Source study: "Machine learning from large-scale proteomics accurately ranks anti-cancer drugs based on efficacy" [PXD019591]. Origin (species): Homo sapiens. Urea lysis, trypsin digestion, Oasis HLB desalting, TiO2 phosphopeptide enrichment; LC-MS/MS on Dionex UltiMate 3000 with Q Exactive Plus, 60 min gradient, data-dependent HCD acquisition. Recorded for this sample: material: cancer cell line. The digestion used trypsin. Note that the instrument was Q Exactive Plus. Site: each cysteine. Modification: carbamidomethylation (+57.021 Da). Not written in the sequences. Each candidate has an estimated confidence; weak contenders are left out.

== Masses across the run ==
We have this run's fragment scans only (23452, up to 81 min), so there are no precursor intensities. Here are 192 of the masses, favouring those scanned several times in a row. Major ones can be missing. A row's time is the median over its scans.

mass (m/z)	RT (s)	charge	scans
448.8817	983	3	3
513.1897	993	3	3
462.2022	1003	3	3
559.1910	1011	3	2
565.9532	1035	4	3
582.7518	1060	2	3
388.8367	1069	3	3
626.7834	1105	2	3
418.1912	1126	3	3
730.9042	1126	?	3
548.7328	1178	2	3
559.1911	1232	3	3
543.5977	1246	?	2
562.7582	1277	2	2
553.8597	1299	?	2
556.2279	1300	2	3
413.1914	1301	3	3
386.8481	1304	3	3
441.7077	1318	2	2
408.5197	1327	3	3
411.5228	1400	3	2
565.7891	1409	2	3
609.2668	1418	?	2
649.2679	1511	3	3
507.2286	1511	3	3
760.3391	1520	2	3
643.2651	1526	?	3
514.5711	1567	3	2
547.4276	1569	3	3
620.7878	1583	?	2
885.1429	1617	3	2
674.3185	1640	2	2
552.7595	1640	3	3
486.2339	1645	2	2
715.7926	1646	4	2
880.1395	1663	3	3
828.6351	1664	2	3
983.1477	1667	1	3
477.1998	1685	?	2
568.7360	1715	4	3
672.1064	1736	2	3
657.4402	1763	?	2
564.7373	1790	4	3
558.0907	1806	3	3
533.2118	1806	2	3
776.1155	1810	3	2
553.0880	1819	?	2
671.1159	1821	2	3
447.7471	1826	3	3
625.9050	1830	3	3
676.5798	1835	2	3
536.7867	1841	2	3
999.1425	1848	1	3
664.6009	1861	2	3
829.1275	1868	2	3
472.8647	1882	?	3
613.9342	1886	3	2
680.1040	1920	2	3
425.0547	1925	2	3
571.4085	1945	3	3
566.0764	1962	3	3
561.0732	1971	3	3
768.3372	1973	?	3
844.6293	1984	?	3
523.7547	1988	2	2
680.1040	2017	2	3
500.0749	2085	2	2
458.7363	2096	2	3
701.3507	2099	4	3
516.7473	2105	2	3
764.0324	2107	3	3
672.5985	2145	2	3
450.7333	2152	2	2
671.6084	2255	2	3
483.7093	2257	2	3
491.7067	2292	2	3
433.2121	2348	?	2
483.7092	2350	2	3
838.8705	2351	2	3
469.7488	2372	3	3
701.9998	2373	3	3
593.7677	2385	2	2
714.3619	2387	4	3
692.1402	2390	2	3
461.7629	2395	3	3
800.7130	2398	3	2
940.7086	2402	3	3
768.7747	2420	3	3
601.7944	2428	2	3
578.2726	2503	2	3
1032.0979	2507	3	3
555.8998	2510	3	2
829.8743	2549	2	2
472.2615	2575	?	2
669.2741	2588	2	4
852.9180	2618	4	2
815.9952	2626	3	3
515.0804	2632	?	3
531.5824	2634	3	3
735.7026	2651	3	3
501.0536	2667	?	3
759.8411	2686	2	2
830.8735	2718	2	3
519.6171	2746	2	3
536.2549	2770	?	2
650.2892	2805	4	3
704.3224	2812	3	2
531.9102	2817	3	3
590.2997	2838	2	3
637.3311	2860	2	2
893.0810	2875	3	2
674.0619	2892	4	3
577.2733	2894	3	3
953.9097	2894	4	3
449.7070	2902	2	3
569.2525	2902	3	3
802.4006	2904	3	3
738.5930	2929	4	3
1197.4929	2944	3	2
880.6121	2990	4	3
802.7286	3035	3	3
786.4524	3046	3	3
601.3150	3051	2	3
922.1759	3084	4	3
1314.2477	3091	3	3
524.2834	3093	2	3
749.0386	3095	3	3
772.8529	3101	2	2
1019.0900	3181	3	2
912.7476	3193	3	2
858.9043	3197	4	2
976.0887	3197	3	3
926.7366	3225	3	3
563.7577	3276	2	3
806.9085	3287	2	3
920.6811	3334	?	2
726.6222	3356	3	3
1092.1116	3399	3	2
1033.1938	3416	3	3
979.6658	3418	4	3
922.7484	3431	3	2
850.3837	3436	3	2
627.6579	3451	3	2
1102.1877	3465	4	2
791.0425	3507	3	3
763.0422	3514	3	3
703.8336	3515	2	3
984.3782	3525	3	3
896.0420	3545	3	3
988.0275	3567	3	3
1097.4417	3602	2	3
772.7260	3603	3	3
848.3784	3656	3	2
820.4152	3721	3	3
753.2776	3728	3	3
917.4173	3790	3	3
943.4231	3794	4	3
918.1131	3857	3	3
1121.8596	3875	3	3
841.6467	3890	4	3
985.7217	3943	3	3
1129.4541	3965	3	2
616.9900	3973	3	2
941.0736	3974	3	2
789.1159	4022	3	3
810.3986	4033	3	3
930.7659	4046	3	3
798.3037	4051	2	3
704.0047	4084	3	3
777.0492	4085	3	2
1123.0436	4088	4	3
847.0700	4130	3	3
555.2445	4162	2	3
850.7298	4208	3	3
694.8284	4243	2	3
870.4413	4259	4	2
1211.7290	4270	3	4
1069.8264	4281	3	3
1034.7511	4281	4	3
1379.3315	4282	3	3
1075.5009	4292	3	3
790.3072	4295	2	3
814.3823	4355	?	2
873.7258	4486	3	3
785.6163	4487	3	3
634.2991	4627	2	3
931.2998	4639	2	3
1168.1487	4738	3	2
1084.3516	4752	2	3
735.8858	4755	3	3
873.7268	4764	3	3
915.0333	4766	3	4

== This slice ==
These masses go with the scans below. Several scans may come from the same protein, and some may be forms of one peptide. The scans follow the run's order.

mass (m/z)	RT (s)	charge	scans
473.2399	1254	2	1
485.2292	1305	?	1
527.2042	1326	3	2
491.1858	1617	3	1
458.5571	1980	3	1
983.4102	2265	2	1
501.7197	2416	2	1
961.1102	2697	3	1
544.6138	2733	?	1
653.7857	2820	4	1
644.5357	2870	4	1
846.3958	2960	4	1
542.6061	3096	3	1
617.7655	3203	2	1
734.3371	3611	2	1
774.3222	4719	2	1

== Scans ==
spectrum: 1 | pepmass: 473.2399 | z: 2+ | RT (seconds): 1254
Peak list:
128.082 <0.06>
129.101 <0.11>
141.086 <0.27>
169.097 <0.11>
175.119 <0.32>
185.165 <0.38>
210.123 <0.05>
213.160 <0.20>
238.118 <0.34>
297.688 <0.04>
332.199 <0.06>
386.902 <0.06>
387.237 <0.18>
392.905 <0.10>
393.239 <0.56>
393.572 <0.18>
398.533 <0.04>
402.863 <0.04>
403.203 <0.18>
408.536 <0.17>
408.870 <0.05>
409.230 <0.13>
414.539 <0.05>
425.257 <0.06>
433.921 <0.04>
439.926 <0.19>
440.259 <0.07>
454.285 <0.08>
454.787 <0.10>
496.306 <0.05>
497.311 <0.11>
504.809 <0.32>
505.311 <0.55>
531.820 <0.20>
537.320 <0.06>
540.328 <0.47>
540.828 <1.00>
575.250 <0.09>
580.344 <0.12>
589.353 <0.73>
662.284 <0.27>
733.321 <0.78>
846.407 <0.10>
Candidates:
* VLASGDNNR (very strong)
Annotation:
  175.119 y1
  185.165 a2
  213.160 b2
  403.203 y3
  575.250 y5
  662.284 y6
  733.321 y7
  846.407 y8

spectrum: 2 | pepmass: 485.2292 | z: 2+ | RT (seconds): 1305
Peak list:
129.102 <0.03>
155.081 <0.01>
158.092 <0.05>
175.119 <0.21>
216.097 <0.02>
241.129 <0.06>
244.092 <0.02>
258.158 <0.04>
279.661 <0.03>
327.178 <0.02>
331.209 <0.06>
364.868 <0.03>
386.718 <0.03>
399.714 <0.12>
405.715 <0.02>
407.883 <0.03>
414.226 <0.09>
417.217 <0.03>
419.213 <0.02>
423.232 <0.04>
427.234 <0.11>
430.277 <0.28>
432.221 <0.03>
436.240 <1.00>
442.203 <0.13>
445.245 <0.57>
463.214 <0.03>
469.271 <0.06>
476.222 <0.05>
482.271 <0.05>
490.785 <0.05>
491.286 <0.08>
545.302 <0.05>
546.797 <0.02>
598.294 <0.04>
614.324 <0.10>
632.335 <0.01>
Candidates:
* TRS[+79.9663]DVGVR (strong)
* T[+79.9663]RSDVGVR (very weak)
Same sequence; the site is what is uncertain.
Annotation (best match):
  158.092 y1-NH3
  175.119 y1
  241.129 b2-NH3
  258.158 b2
  327.178 b3-H3PO4
  331.209 y3
  430.277 y4
  436.240 precursor-H3PO4++
  442.203 b4-H3PO4
  476.222 precursor-H2O++
  545.302 y5
  598.294 b6-H3PO4
  614.324 y6-H3PO4

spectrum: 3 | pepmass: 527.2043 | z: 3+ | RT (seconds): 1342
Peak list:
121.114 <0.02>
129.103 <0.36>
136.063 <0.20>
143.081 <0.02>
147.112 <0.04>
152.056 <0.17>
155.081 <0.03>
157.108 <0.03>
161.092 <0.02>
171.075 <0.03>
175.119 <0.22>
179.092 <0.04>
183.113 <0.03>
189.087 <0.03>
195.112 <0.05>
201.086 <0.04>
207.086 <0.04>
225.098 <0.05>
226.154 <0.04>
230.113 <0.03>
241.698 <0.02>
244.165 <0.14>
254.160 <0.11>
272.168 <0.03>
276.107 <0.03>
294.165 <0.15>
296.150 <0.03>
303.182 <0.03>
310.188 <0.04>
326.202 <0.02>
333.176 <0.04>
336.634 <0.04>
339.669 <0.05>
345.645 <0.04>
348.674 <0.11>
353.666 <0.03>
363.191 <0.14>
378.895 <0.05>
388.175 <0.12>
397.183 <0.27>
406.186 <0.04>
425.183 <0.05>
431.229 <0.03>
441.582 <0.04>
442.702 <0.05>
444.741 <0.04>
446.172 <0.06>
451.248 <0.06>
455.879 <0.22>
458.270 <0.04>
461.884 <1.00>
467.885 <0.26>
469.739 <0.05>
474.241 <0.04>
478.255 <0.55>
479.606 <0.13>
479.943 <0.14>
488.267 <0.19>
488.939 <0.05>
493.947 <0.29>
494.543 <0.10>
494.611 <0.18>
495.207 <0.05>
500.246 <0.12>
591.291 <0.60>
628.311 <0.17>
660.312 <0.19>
Candidates:
* RHS[+79.9663]HSHS[+79.9663]PMSTR (moderate)
* RHSHS[+79.9663]HS[+79.9663]PMSTR (very weak)
* RHS[+79.9663]HS[+79.9663]HSPMSTR (very weak)
Same sequence; the site is what is uncertain.
Annotation (best match):
  157.108 y1-H2O
  175.119 y1
  294.165 b2
  296.150 y5++
  363.191 y3
  442.702 y8-H3PO4++
  446.172 b7-H3PO4++
  494.543 precursor-H3PO4+++
  500.246 b4-H3PO4
  591.291 y5
  660.312 y6-H3PO4

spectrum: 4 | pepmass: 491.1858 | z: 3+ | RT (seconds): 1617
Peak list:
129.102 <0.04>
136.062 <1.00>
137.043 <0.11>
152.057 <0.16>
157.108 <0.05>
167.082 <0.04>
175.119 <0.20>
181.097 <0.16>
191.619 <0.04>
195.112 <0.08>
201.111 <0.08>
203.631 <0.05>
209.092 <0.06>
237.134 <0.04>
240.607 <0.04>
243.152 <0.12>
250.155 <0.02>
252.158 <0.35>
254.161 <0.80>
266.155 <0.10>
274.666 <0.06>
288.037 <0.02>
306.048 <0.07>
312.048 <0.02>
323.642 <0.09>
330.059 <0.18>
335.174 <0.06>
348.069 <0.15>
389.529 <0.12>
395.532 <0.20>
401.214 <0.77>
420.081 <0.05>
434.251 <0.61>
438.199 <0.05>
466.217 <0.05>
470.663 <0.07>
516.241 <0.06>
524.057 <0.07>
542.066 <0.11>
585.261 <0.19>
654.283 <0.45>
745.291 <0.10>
Candidates:
* RPPT[+79.9663]PCS[+79.9663]DPER (very strong)
Annotation:
  157.108 y1-H2O
  175.119 y1
  195.112 internal-PP
  201.111 y3++
  237.134 b2-NH3
  254.161 b2
  266.155 b5-H3PO4++
  401.214 y3
  434.251 b4-H3PO4
  470.663 y7++
  516.241 y4
  585.261 y5-H3PO4
  745.291 y6-H3PO4

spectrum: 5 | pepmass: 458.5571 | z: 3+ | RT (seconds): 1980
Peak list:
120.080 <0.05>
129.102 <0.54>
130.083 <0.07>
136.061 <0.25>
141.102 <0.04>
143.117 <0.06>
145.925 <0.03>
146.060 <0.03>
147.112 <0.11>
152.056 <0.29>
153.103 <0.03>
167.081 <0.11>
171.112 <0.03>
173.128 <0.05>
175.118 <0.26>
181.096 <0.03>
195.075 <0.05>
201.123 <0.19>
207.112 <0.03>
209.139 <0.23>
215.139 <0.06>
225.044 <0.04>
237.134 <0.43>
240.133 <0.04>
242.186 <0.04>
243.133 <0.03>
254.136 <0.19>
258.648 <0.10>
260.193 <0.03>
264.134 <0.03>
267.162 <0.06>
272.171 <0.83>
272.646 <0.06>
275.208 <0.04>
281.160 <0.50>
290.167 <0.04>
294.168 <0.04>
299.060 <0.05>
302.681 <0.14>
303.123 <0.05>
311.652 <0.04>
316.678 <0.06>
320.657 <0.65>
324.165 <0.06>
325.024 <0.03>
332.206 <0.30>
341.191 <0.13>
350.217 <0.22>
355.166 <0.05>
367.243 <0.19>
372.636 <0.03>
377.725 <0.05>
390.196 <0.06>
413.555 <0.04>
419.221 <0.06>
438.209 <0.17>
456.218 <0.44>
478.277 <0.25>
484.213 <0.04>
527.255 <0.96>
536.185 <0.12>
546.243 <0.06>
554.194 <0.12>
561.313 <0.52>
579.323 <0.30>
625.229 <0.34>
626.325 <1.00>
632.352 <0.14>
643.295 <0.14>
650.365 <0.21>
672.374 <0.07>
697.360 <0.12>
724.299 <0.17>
Candidates:
* HVLQTAVADS[+79.9663]PR (very strong)
Annotation:
  143.117 internal-AV-CO
  171.112 internal-AV
  175.118 y1
  209.139 a2
  237.134 b2
  264.134 y5-H3PO4++
  272.171 y2
  281.160 b5-H2O++
  290.167 b5++
  316.678 b6-H2O++
  332.206 b3-H2O
  341.191 y3-H3PO4
  350.217 b3
  456.218 y4-H3PO4
  478.277 b4
  527.255 y5-H3PO4
  536.185 y4-H2O
  554.194 y4
  561.313 b5-H2O
  579.323 b5
  625.229 y5
  626.325 y6-H3PO4
  632.352 b6-H2O
  650.365 b6
  697.360 y7-H3PO4
  724.299 y6

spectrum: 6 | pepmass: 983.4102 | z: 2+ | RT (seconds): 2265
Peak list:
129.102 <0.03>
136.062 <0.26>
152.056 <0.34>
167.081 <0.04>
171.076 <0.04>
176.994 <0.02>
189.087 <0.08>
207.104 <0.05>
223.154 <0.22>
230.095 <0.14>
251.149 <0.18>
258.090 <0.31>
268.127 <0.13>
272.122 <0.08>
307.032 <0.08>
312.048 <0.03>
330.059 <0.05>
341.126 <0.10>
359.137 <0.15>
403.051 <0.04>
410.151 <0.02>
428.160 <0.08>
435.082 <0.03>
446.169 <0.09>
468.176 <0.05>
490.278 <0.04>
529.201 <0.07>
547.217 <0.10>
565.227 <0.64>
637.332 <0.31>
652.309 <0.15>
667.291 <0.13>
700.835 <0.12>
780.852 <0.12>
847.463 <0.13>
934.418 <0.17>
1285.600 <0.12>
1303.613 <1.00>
Candidates:
* HIKEEPLS[+79.9663]EEEPCTST (strong)
Annotation:
  189.087 y2-H2O
  223.154 a2
  230.095 internal-PC-CO
  251.149 b2
  258.090 internal-PC
  341.126 internal-PCT-H2O
  359.137 internal-PCT
  446.169 internal-PCTS
  468.176 y4
  490.278 b4-H2O
  547.217 y5-H2O
  565.227 y5
  637.332 b5
  652.309 b11-H3PO4++
  700.835 b12-H3PO4++
  780.852 b13-H3PO4++
  847.463 b7
  934.418 precursor-H3PO4++
  1303.613 b11-H3PO4

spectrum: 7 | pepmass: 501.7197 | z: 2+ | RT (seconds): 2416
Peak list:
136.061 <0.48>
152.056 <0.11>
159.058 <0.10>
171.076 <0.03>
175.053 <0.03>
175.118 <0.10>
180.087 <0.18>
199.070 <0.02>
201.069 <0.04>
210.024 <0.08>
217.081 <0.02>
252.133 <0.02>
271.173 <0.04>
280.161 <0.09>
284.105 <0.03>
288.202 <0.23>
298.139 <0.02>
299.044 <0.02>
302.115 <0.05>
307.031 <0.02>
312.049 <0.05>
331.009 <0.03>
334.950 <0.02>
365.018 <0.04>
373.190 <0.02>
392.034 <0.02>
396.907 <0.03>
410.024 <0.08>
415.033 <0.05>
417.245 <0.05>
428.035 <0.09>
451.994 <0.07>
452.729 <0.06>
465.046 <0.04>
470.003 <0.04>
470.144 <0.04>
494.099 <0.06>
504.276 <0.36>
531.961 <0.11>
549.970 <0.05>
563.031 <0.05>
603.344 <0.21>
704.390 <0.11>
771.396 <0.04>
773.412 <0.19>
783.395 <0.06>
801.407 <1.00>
Candidates:
* MS[+79.9663]TVSELR (very strong)
Annotation:
  175.118 y1
  201.069 b2-H3PO4
  271.173 y2-NH3
  288.202 y2
  299.044 b2
  302.115 b3-H3PO4
  417.245 y3
  452.729 precursor-H3PO4++
  504.276 y4
  603.344 y5
  704.390 y6
  773.412 y7-H3PO4

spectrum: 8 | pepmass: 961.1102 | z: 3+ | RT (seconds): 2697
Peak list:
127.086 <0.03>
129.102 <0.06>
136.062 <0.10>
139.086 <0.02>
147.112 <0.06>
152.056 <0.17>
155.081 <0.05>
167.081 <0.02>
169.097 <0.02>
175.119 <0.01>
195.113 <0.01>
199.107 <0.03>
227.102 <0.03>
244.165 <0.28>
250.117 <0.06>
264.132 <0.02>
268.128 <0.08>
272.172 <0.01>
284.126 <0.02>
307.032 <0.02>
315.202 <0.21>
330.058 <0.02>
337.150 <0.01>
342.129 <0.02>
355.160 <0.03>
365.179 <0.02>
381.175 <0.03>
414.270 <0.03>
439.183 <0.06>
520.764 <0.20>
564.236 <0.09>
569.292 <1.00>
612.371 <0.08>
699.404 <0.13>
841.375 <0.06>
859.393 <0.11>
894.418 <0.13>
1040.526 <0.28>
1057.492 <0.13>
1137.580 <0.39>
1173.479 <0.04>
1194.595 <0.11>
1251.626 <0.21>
Candidates:
* AGPEGTS[+79.9663]PPTPTPSTATGGPPEDSPTVAPK (weak)
* AGPEGTSPPT[+79.9663]PTPSTATGGPPEDSPTVAPK (very weak)
* AGPEGTSPPTPT[+79.9663]PSTATGGPPEDSPTVAPK (very weak)
* AGPEGT[+79.9663]SPPTPTPSTATGGPPEDSPTVAPK (very weak)
Same sequence; the site is what is uncertain.
Annotation (best match):
  127.086 internal-GP-CO
  129.102 y1-H2O
  147.112 y1
  155.081 internal-GP
  169.097 internal-AP
  195.113 internal-PP
  199.107 internal-PT
  227.102 internal-PE
  244.165 y2
  284.126 internal-GPE
  315.202 y3
  337.150 b4-H2O
  342.129 internal-PED
  355.160 b4
  381.175 internal-GPPE
  414.270 y4
  439.183 internal-PPED
  520.764 y10++
  569.292 y11++
  612.371 y6
  699.404 y7
  1040.526 y10
  1137.580 y11
  1173.479 b12
  1194.595 y12
  1251.626 y13

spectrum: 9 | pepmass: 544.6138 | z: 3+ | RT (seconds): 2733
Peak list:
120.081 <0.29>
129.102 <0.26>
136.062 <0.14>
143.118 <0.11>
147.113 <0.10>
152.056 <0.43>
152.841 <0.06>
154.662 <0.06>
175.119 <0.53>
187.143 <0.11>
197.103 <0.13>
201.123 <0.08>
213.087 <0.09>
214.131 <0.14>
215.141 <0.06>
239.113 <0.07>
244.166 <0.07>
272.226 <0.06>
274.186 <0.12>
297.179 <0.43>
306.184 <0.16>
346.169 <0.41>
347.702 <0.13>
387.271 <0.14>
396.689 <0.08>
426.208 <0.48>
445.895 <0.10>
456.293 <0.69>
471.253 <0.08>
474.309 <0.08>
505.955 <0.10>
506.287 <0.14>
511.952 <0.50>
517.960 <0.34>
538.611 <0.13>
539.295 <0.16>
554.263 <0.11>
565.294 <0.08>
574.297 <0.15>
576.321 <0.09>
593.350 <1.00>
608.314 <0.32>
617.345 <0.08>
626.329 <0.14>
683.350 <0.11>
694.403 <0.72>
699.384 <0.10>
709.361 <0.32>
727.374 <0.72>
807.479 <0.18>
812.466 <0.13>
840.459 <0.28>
Candidates:
* GRPDLSTLTHS[+79.9663]IVR (very strong)
Annotation:
  175.119 y1
  187.143 internal-TL-CO
  197.103 b2-NH3
  201.123 internal-LS
  213.087 internal-PD
  214.131 b2
  215.141 internal-TL
  239.113 internal-TH
  274.186 y2
  297.179 y5-H3PO4++
  346.169 y5++
  347.702 y6-H3PO4++
  387.271 y3
  396.689 y6++
  426.208 b4
  456.293 y4-H3PO4
  471.253 b9++
  511.952 precursor-H3PO4+++
  538.611 precursor-H2O+++
  539.295 b5
  554.263 y4
  574.297 b11-H3PO4++
  593.350 y5-H3PO4
  608.314 b6-H2O
  626.329 b6
  694.403 y6-H3PO4
  709.361 b7-H2O
  727.374 b7
  807.479 y7-H3PO4
  812.466 a8
  840.459 b8

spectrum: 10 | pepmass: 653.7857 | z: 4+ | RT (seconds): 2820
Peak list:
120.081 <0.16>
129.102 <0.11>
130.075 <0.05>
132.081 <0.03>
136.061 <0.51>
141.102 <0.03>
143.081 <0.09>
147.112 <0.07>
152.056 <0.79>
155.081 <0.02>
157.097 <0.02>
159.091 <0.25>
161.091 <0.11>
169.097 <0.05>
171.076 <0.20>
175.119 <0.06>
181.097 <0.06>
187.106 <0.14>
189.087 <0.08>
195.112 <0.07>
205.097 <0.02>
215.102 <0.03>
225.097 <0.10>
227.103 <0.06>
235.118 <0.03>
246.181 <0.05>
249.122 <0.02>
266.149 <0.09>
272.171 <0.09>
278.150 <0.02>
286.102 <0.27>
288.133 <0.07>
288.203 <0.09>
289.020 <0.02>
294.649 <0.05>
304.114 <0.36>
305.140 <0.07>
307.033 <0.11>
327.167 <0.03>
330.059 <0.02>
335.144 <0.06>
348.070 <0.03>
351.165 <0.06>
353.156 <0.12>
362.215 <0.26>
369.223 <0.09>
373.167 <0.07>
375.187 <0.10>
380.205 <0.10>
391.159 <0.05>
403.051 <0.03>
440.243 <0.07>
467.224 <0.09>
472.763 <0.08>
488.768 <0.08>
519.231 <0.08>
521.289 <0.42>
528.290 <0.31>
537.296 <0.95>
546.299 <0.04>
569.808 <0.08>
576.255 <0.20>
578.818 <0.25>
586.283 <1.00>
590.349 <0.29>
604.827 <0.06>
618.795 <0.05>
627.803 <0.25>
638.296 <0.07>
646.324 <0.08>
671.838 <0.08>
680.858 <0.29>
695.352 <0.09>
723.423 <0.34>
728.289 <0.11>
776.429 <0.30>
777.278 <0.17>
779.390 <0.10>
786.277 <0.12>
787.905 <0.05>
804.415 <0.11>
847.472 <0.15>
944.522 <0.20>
Candidates:
* HSQPS[+79.9663]PEPHS[+79.9663]PTEPPAWGSSIVK (strong)
* HSQPS[+79.9663]PEPHSPT[+79.9663]EPPAWGSSIVK (very weak)
Same sequence; the site is what is uncertain.
Annotation (best match):
  129.102 y1-H2O
  147.112 y1
  159.091 imm. W
  225.097 b2
  246.181 y2
  266.149 internal-PPA
  335.144 b3-H2O
  353.156 b3
  373.167 b7-H3PO4++
  380.205 y7-NH3++
  472.763 y9++
  519.231 b5-H3PO4
  521.289 y10++
  590.349 y6
  776.429 y7
  777.278 b13-H2O++
  786.277 b13++
  787.905 y15-H3PO4++
  847.472 y8
  944.522 y9

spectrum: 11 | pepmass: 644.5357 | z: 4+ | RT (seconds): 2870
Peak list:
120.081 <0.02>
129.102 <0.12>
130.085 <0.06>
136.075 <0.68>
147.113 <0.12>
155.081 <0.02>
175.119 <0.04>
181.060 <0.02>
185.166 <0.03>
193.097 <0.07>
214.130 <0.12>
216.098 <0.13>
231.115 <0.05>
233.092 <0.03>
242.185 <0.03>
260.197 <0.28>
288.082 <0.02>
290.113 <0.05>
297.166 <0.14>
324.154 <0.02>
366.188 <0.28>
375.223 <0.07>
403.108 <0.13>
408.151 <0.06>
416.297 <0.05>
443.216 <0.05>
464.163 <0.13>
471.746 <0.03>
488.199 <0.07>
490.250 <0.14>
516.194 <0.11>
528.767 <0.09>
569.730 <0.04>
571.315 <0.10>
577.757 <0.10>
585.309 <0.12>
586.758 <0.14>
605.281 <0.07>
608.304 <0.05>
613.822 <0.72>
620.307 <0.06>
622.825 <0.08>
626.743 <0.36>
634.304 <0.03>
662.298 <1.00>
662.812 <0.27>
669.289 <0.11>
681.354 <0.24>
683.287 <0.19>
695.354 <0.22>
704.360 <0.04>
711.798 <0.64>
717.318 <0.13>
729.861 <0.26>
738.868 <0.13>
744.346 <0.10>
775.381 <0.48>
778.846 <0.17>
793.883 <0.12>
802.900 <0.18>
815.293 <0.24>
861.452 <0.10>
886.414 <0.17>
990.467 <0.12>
Candidates:
* RGT[+79.9663]S[+79.9663]PRPPEGGLGYSQLGDDDLK (very strong)
Annotation:
  129.102 y1-H2O
  130.085 y1-NH3
  136.075 imm. Y
  147.113 y1
  214.130 b2
  216.098 internal-SQ
  242.185 y2-H2O
  260.197 y2
  288.082 internal-GDD
  297.166 b3-H3PO4
  324.154 internal-PPE
  375.223 y3
  403.108 internal-GDDD
  408.151 b6++
  443.216 y8-H2O++
  464.163 b4-H3PO4
  490.250 y4
  569.730 b9++
  577.757 b11-H3PO4++
  605.281 y5
  626.743 b11++
  634.304 b12-H3PO4++
  662.298 y6
  662.812 b13-H3PO4++
  683.287 b12++
  711.798 b13++
  717.318 b6-H3PO4
  744.346 b14-H3PO4++
  775.381 y7
  815.293 b6
  886.414 y8-NH3
  990.467 y9

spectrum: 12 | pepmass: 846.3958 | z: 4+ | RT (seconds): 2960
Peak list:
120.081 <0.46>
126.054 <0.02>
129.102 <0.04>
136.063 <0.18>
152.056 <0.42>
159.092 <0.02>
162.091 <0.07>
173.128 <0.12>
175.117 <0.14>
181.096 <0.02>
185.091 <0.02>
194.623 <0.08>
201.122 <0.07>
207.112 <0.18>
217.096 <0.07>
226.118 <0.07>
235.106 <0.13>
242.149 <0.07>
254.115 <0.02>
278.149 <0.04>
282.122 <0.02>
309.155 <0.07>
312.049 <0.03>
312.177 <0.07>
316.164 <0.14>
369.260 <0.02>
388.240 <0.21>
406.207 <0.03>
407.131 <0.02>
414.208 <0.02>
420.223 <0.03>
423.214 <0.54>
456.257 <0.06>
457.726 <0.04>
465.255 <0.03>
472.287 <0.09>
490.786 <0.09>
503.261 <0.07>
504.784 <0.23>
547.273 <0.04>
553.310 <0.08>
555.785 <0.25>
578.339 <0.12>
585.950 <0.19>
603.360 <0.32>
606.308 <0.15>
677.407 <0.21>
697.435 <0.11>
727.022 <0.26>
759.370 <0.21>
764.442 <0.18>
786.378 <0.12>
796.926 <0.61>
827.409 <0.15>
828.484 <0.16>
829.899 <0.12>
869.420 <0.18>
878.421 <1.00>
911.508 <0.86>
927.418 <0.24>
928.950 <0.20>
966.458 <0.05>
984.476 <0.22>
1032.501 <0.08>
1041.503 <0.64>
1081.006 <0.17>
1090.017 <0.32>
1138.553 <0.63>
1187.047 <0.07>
Candidates:
* FSVIRPQT[+79.9663]PPPQTPSSCLTPVS[+79.9663]PGTSDGRR (moderate)
* FSVIRPQT[+79.9663]PPPQTPSSCLTPVSPGTS[+79.9663]DGRR (very weak)
* FSVIRPQT[+79.9663]PPPQTPSSCLTPVSPGT[+79.9663]SDGRR (very weak)
Same sequence; the site is what is uncertain.
Annotation (best match):
  120.081 imm. F
  175.117 y1
  185.091 internal-PS
  194.623 y3++
  207.112 a2
  217.096 b2-H2O
  226.118 internal-PQ
  235.106 b2
  316.164 b3-H2O
  369.260 internal-VIR
  388.240 y3
  407.131 internal-PQT[+79.9663]
  414.208 y8-H2O++
  420.223 internal-PPPQ
  423.214 y8++
  456.257 b8-H3PO4++
  457.726 y9-H3PO4++
  503.261 y4
  504.784 b9-H3PO4++
  553.310 b10-H3PO4++
  555.785 y11-H3PO4++
  603.360 b5
  606.308 y12-H3PO4++
  786.378 y15-H3PO4++
  827.409 y8-H2O
  828.484 b7
  829.899 y16-H3PO4++
  878.421 y17-H3PO4++
  911.508 b8-H3PO4
  927.418 y17++
  928.950 y18-H3PO4++
  1041.503 y20-H3PO4++
  1090.017 y21-H3PO4++
  1138.553 y22-H3PO4++

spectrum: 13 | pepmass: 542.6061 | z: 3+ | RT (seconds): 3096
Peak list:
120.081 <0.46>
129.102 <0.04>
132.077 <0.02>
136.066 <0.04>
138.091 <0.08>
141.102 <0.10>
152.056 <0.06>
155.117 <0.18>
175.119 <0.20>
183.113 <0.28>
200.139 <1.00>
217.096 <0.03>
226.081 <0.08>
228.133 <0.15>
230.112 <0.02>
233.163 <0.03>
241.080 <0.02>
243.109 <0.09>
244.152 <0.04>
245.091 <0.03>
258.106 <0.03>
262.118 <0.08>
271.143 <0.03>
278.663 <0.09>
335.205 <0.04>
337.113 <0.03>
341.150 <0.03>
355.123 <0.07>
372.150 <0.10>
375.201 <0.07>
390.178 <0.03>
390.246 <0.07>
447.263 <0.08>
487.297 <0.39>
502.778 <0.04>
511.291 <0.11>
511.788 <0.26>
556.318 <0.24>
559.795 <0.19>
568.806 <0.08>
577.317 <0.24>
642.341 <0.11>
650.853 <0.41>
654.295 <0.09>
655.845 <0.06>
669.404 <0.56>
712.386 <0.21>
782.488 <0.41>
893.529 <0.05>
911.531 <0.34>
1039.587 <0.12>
Candidates:
* NLFNQELLS[+79.9663]PSKR (very strong)
Annotation:
  120.081 imm. F
  175.119 y1
  200.139 a2
  228.133 b2
  230.112 internal-QE-CO
  243.109 internal-NQ
  244.152 y4++
  258.106 internal-QE
  262.118 internal-FN
  278.663 y5-H3PO4++
  335.205 y6-H3PO4++
  372.150 internal-NQE
  375.201 b3
  390.178 internal-FNQ
  390.246 y3
  487.297 y4
  556.318 y5-H3PO4
  577.317 y10-H3PO4++
  650.853 y11-H3PO4++
  654.295 y5
  669.404 y6-H3PO4
  782.488 y7-H3PO4
  911.531 y8-H3PO4
  1039.587 y9-H3PO4

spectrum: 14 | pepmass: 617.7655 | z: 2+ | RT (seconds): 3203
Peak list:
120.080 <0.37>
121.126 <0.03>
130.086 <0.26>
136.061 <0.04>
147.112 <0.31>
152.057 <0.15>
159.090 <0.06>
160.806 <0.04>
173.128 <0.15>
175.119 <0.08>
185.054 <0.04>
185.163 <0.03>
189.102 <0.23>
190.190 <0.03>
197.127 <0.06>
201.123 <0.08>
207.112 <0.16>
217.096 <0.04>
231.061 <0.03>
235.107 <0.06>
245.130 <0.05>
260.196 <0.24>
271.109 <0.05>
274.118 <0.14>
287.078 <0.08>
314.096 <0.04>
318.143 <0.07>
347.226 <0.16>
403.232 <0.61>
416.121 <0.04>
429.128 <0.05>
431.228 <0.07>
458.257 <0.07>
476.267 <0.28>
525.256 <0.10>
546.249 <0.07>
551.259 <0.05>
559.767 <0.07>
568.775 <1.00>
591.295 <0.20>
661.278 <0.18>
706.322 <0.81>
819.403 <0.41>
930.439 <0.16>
Candidates:
* SFT[+79.9663]LDDESLK (weak)
* S[+79.9663]FTLDDESLK (weak)
Same sequence; the site is what is uncertain.
Annotation (best match):
  120.080 imm. F
  130.086 y1-NH3
  147.112 y1
  173.128 internal-SL-CO
  201.123 internal-SL
  207.112 a2
  217.096 b2-H2O
  231.061 internal-DD
  235.107 b2
  260.196 y2
  318.143 b3-H3PO4
  347.226 y3
  416.121 b3
  431.228 b4-H3PO4
  458.257 y4-H2O
  476.267 y4
  525.256 y9-H3PO4++
  546.249 b5-H3PO4
  568.775 precursor-H3PO4++
  591.295 y5
  661.278 b6-H3PO4
  706.322 y6
  819.403 y7

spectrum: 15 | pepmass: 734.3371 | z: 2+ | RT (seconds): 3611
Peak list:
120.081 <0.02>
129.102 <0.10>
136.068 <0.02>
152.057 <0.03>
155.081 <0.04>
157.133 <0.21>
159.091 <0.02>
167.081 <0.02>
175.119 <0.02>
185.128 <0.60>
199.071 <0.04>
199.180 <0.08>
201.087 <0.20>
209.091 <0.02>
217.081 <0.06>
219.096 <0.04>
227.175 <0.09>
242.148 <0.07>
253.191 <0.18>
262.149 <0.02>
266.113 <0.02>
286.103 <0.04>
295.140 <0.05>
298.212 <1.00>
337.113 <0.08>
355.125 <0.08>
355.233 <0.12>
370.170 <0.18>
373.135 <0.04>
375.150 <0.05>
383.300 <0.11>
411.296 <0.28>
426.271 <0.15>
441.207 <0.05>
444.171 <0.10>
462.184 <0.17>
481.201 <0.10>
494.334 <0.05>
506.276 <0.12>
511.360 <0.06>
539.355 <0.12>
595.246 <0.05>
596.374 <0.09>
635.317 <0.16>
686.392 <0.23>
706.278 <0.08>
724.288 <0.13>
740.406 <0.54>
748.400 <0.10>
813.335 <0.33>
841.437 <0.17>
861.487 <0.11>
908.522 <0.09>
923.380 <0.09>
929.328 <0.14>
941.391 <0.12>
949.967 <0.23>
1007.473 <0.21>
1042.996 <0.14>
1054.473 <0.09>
Candidates:
* ALLLQGPSQSS[+79.9663]SEA (weak)
* ALLLQGPSQS[+79.9663]SSEA (very weak)
* ALLLQGPSQSSS[+79.9663]EA (very weak)
Same sequence; the site is what is uncertain.
Annotation (best match):
  157.133 a2
  185.128 b2
  201.087 y2-H2O
  219.096 y2
  298.212 b3
  355.233 internal-LLQ
  370.170 internal-QGPS
  375.150 y4-H3PO4
  383.300 a4
  411.296 b4
  462.184 y5-H3PO4
  511.360 a5
  539.355 b5
  596.374 b6
  908.522 b9
  929.328 y9

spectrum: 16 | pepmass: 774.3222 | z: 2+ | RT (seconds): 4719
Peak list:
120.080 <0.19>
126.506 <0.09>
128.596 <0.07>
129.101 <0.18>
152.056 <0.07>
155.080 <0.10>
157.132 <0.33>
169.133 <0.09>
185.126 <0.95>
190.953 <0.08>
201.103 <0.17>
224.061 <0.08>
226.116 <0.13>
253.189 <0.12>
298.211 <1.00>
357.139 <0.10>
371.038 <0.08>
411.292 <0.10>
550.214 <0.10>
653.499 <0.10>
Candidates:
* ALLLQGPSQSS[+79.9663]S[+79.9663]EA (very weak)
* ALLLQGPS[+79.9663]QSSS[+79.9663]EA (very weak)
* ALLLQGPSQS[+79.9663]SS[+79.9663]EA (very weak)
* ALLLQGPS[+79.9663]QSS[+79.9663]SEA (very weak)
Same sequence; the site is what is uncertain.
Annotation (best match):
  155.080 internal-GP
  157.132 a2
  185.126 b2
  298.211 b3
  411.292 b4

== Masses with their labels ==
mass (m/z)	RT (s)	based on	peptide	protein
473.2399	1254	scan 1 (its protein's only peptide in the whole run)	VLASGDNNR	PLA2G15 (rests on one peptide)
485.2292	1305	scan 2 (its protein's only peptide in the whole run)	TRS[+79.9663]DVGVR (site uncertain)	RASSF2 (rests on one peptide)
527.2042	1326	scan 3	RHS[+79.9663]HSHS[+79.9663]PMSTR (site uncertain)	TRA2B
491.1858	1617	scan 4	RPPT[+79.9663]PCS[+79.9663]DPER	HIRIP3
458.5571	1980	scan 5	HVLQTAVADS[+79.9663]PR	TICRR
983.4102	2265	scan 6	HIKEEPLS[+79.9663]EEEPCTST	NOP58
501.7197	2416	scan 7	MS[+79.9663]TVSELR	KIF2C
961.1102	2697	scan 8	AGPEGTS[+79.9663]PPTPTPSTATGGPPEDSPTVAPK (site uncertain)	KMT2B
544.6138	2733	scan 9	GRPDLSTLTHS[+79.9663]IVR	HIRIP3
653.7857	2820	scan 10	HSQPS[+79.9663]PEPHS[+79.9663]PTEPPAWGSSIVK (site uncertain)	DENND4C
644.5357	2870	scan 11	RGT[+79.9663]S[+79.9663]PRPPEGGLGYSQLGDDDLK	CDK11A (or a close relative)
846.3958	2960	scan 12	FSVIRPQT[+79.9663]PPPQTPSSCLTPVS[+79.9663]PGTSDGRR (site uncertain)	SLX4
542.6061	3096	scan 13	NLFNQELLS[+79.9663]PSKR	TICRR
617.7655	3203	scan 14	SFT[+79.9663]LDDESLK (site uncertain)	PROSER2
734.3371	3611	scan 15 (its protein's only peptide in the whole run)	ALLLQGPSQSS[+79.9663]SEA (site uncertain)	RGS19 (rests on one peptide)
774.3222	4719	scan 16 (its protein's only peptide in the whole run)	ALLLQGPSQSS[+79.9663]S[+79.9663]EA (only a guess)	RGS19, if the peptide is right (rests on one peptide)

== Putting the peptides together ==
- Scans 4 and 9: 2 peptides of HIRA-interacting protein 3 (HIRIP3, Q9BW71). These scans cover residues 17-30 and 81-91 of its 556 residues.
- Scans 5 and 13: 2 peptides of Treslin (TICRR, Q7Z2Z1). These scans cover residues 432-443 and 915-927 of its 1910 residues.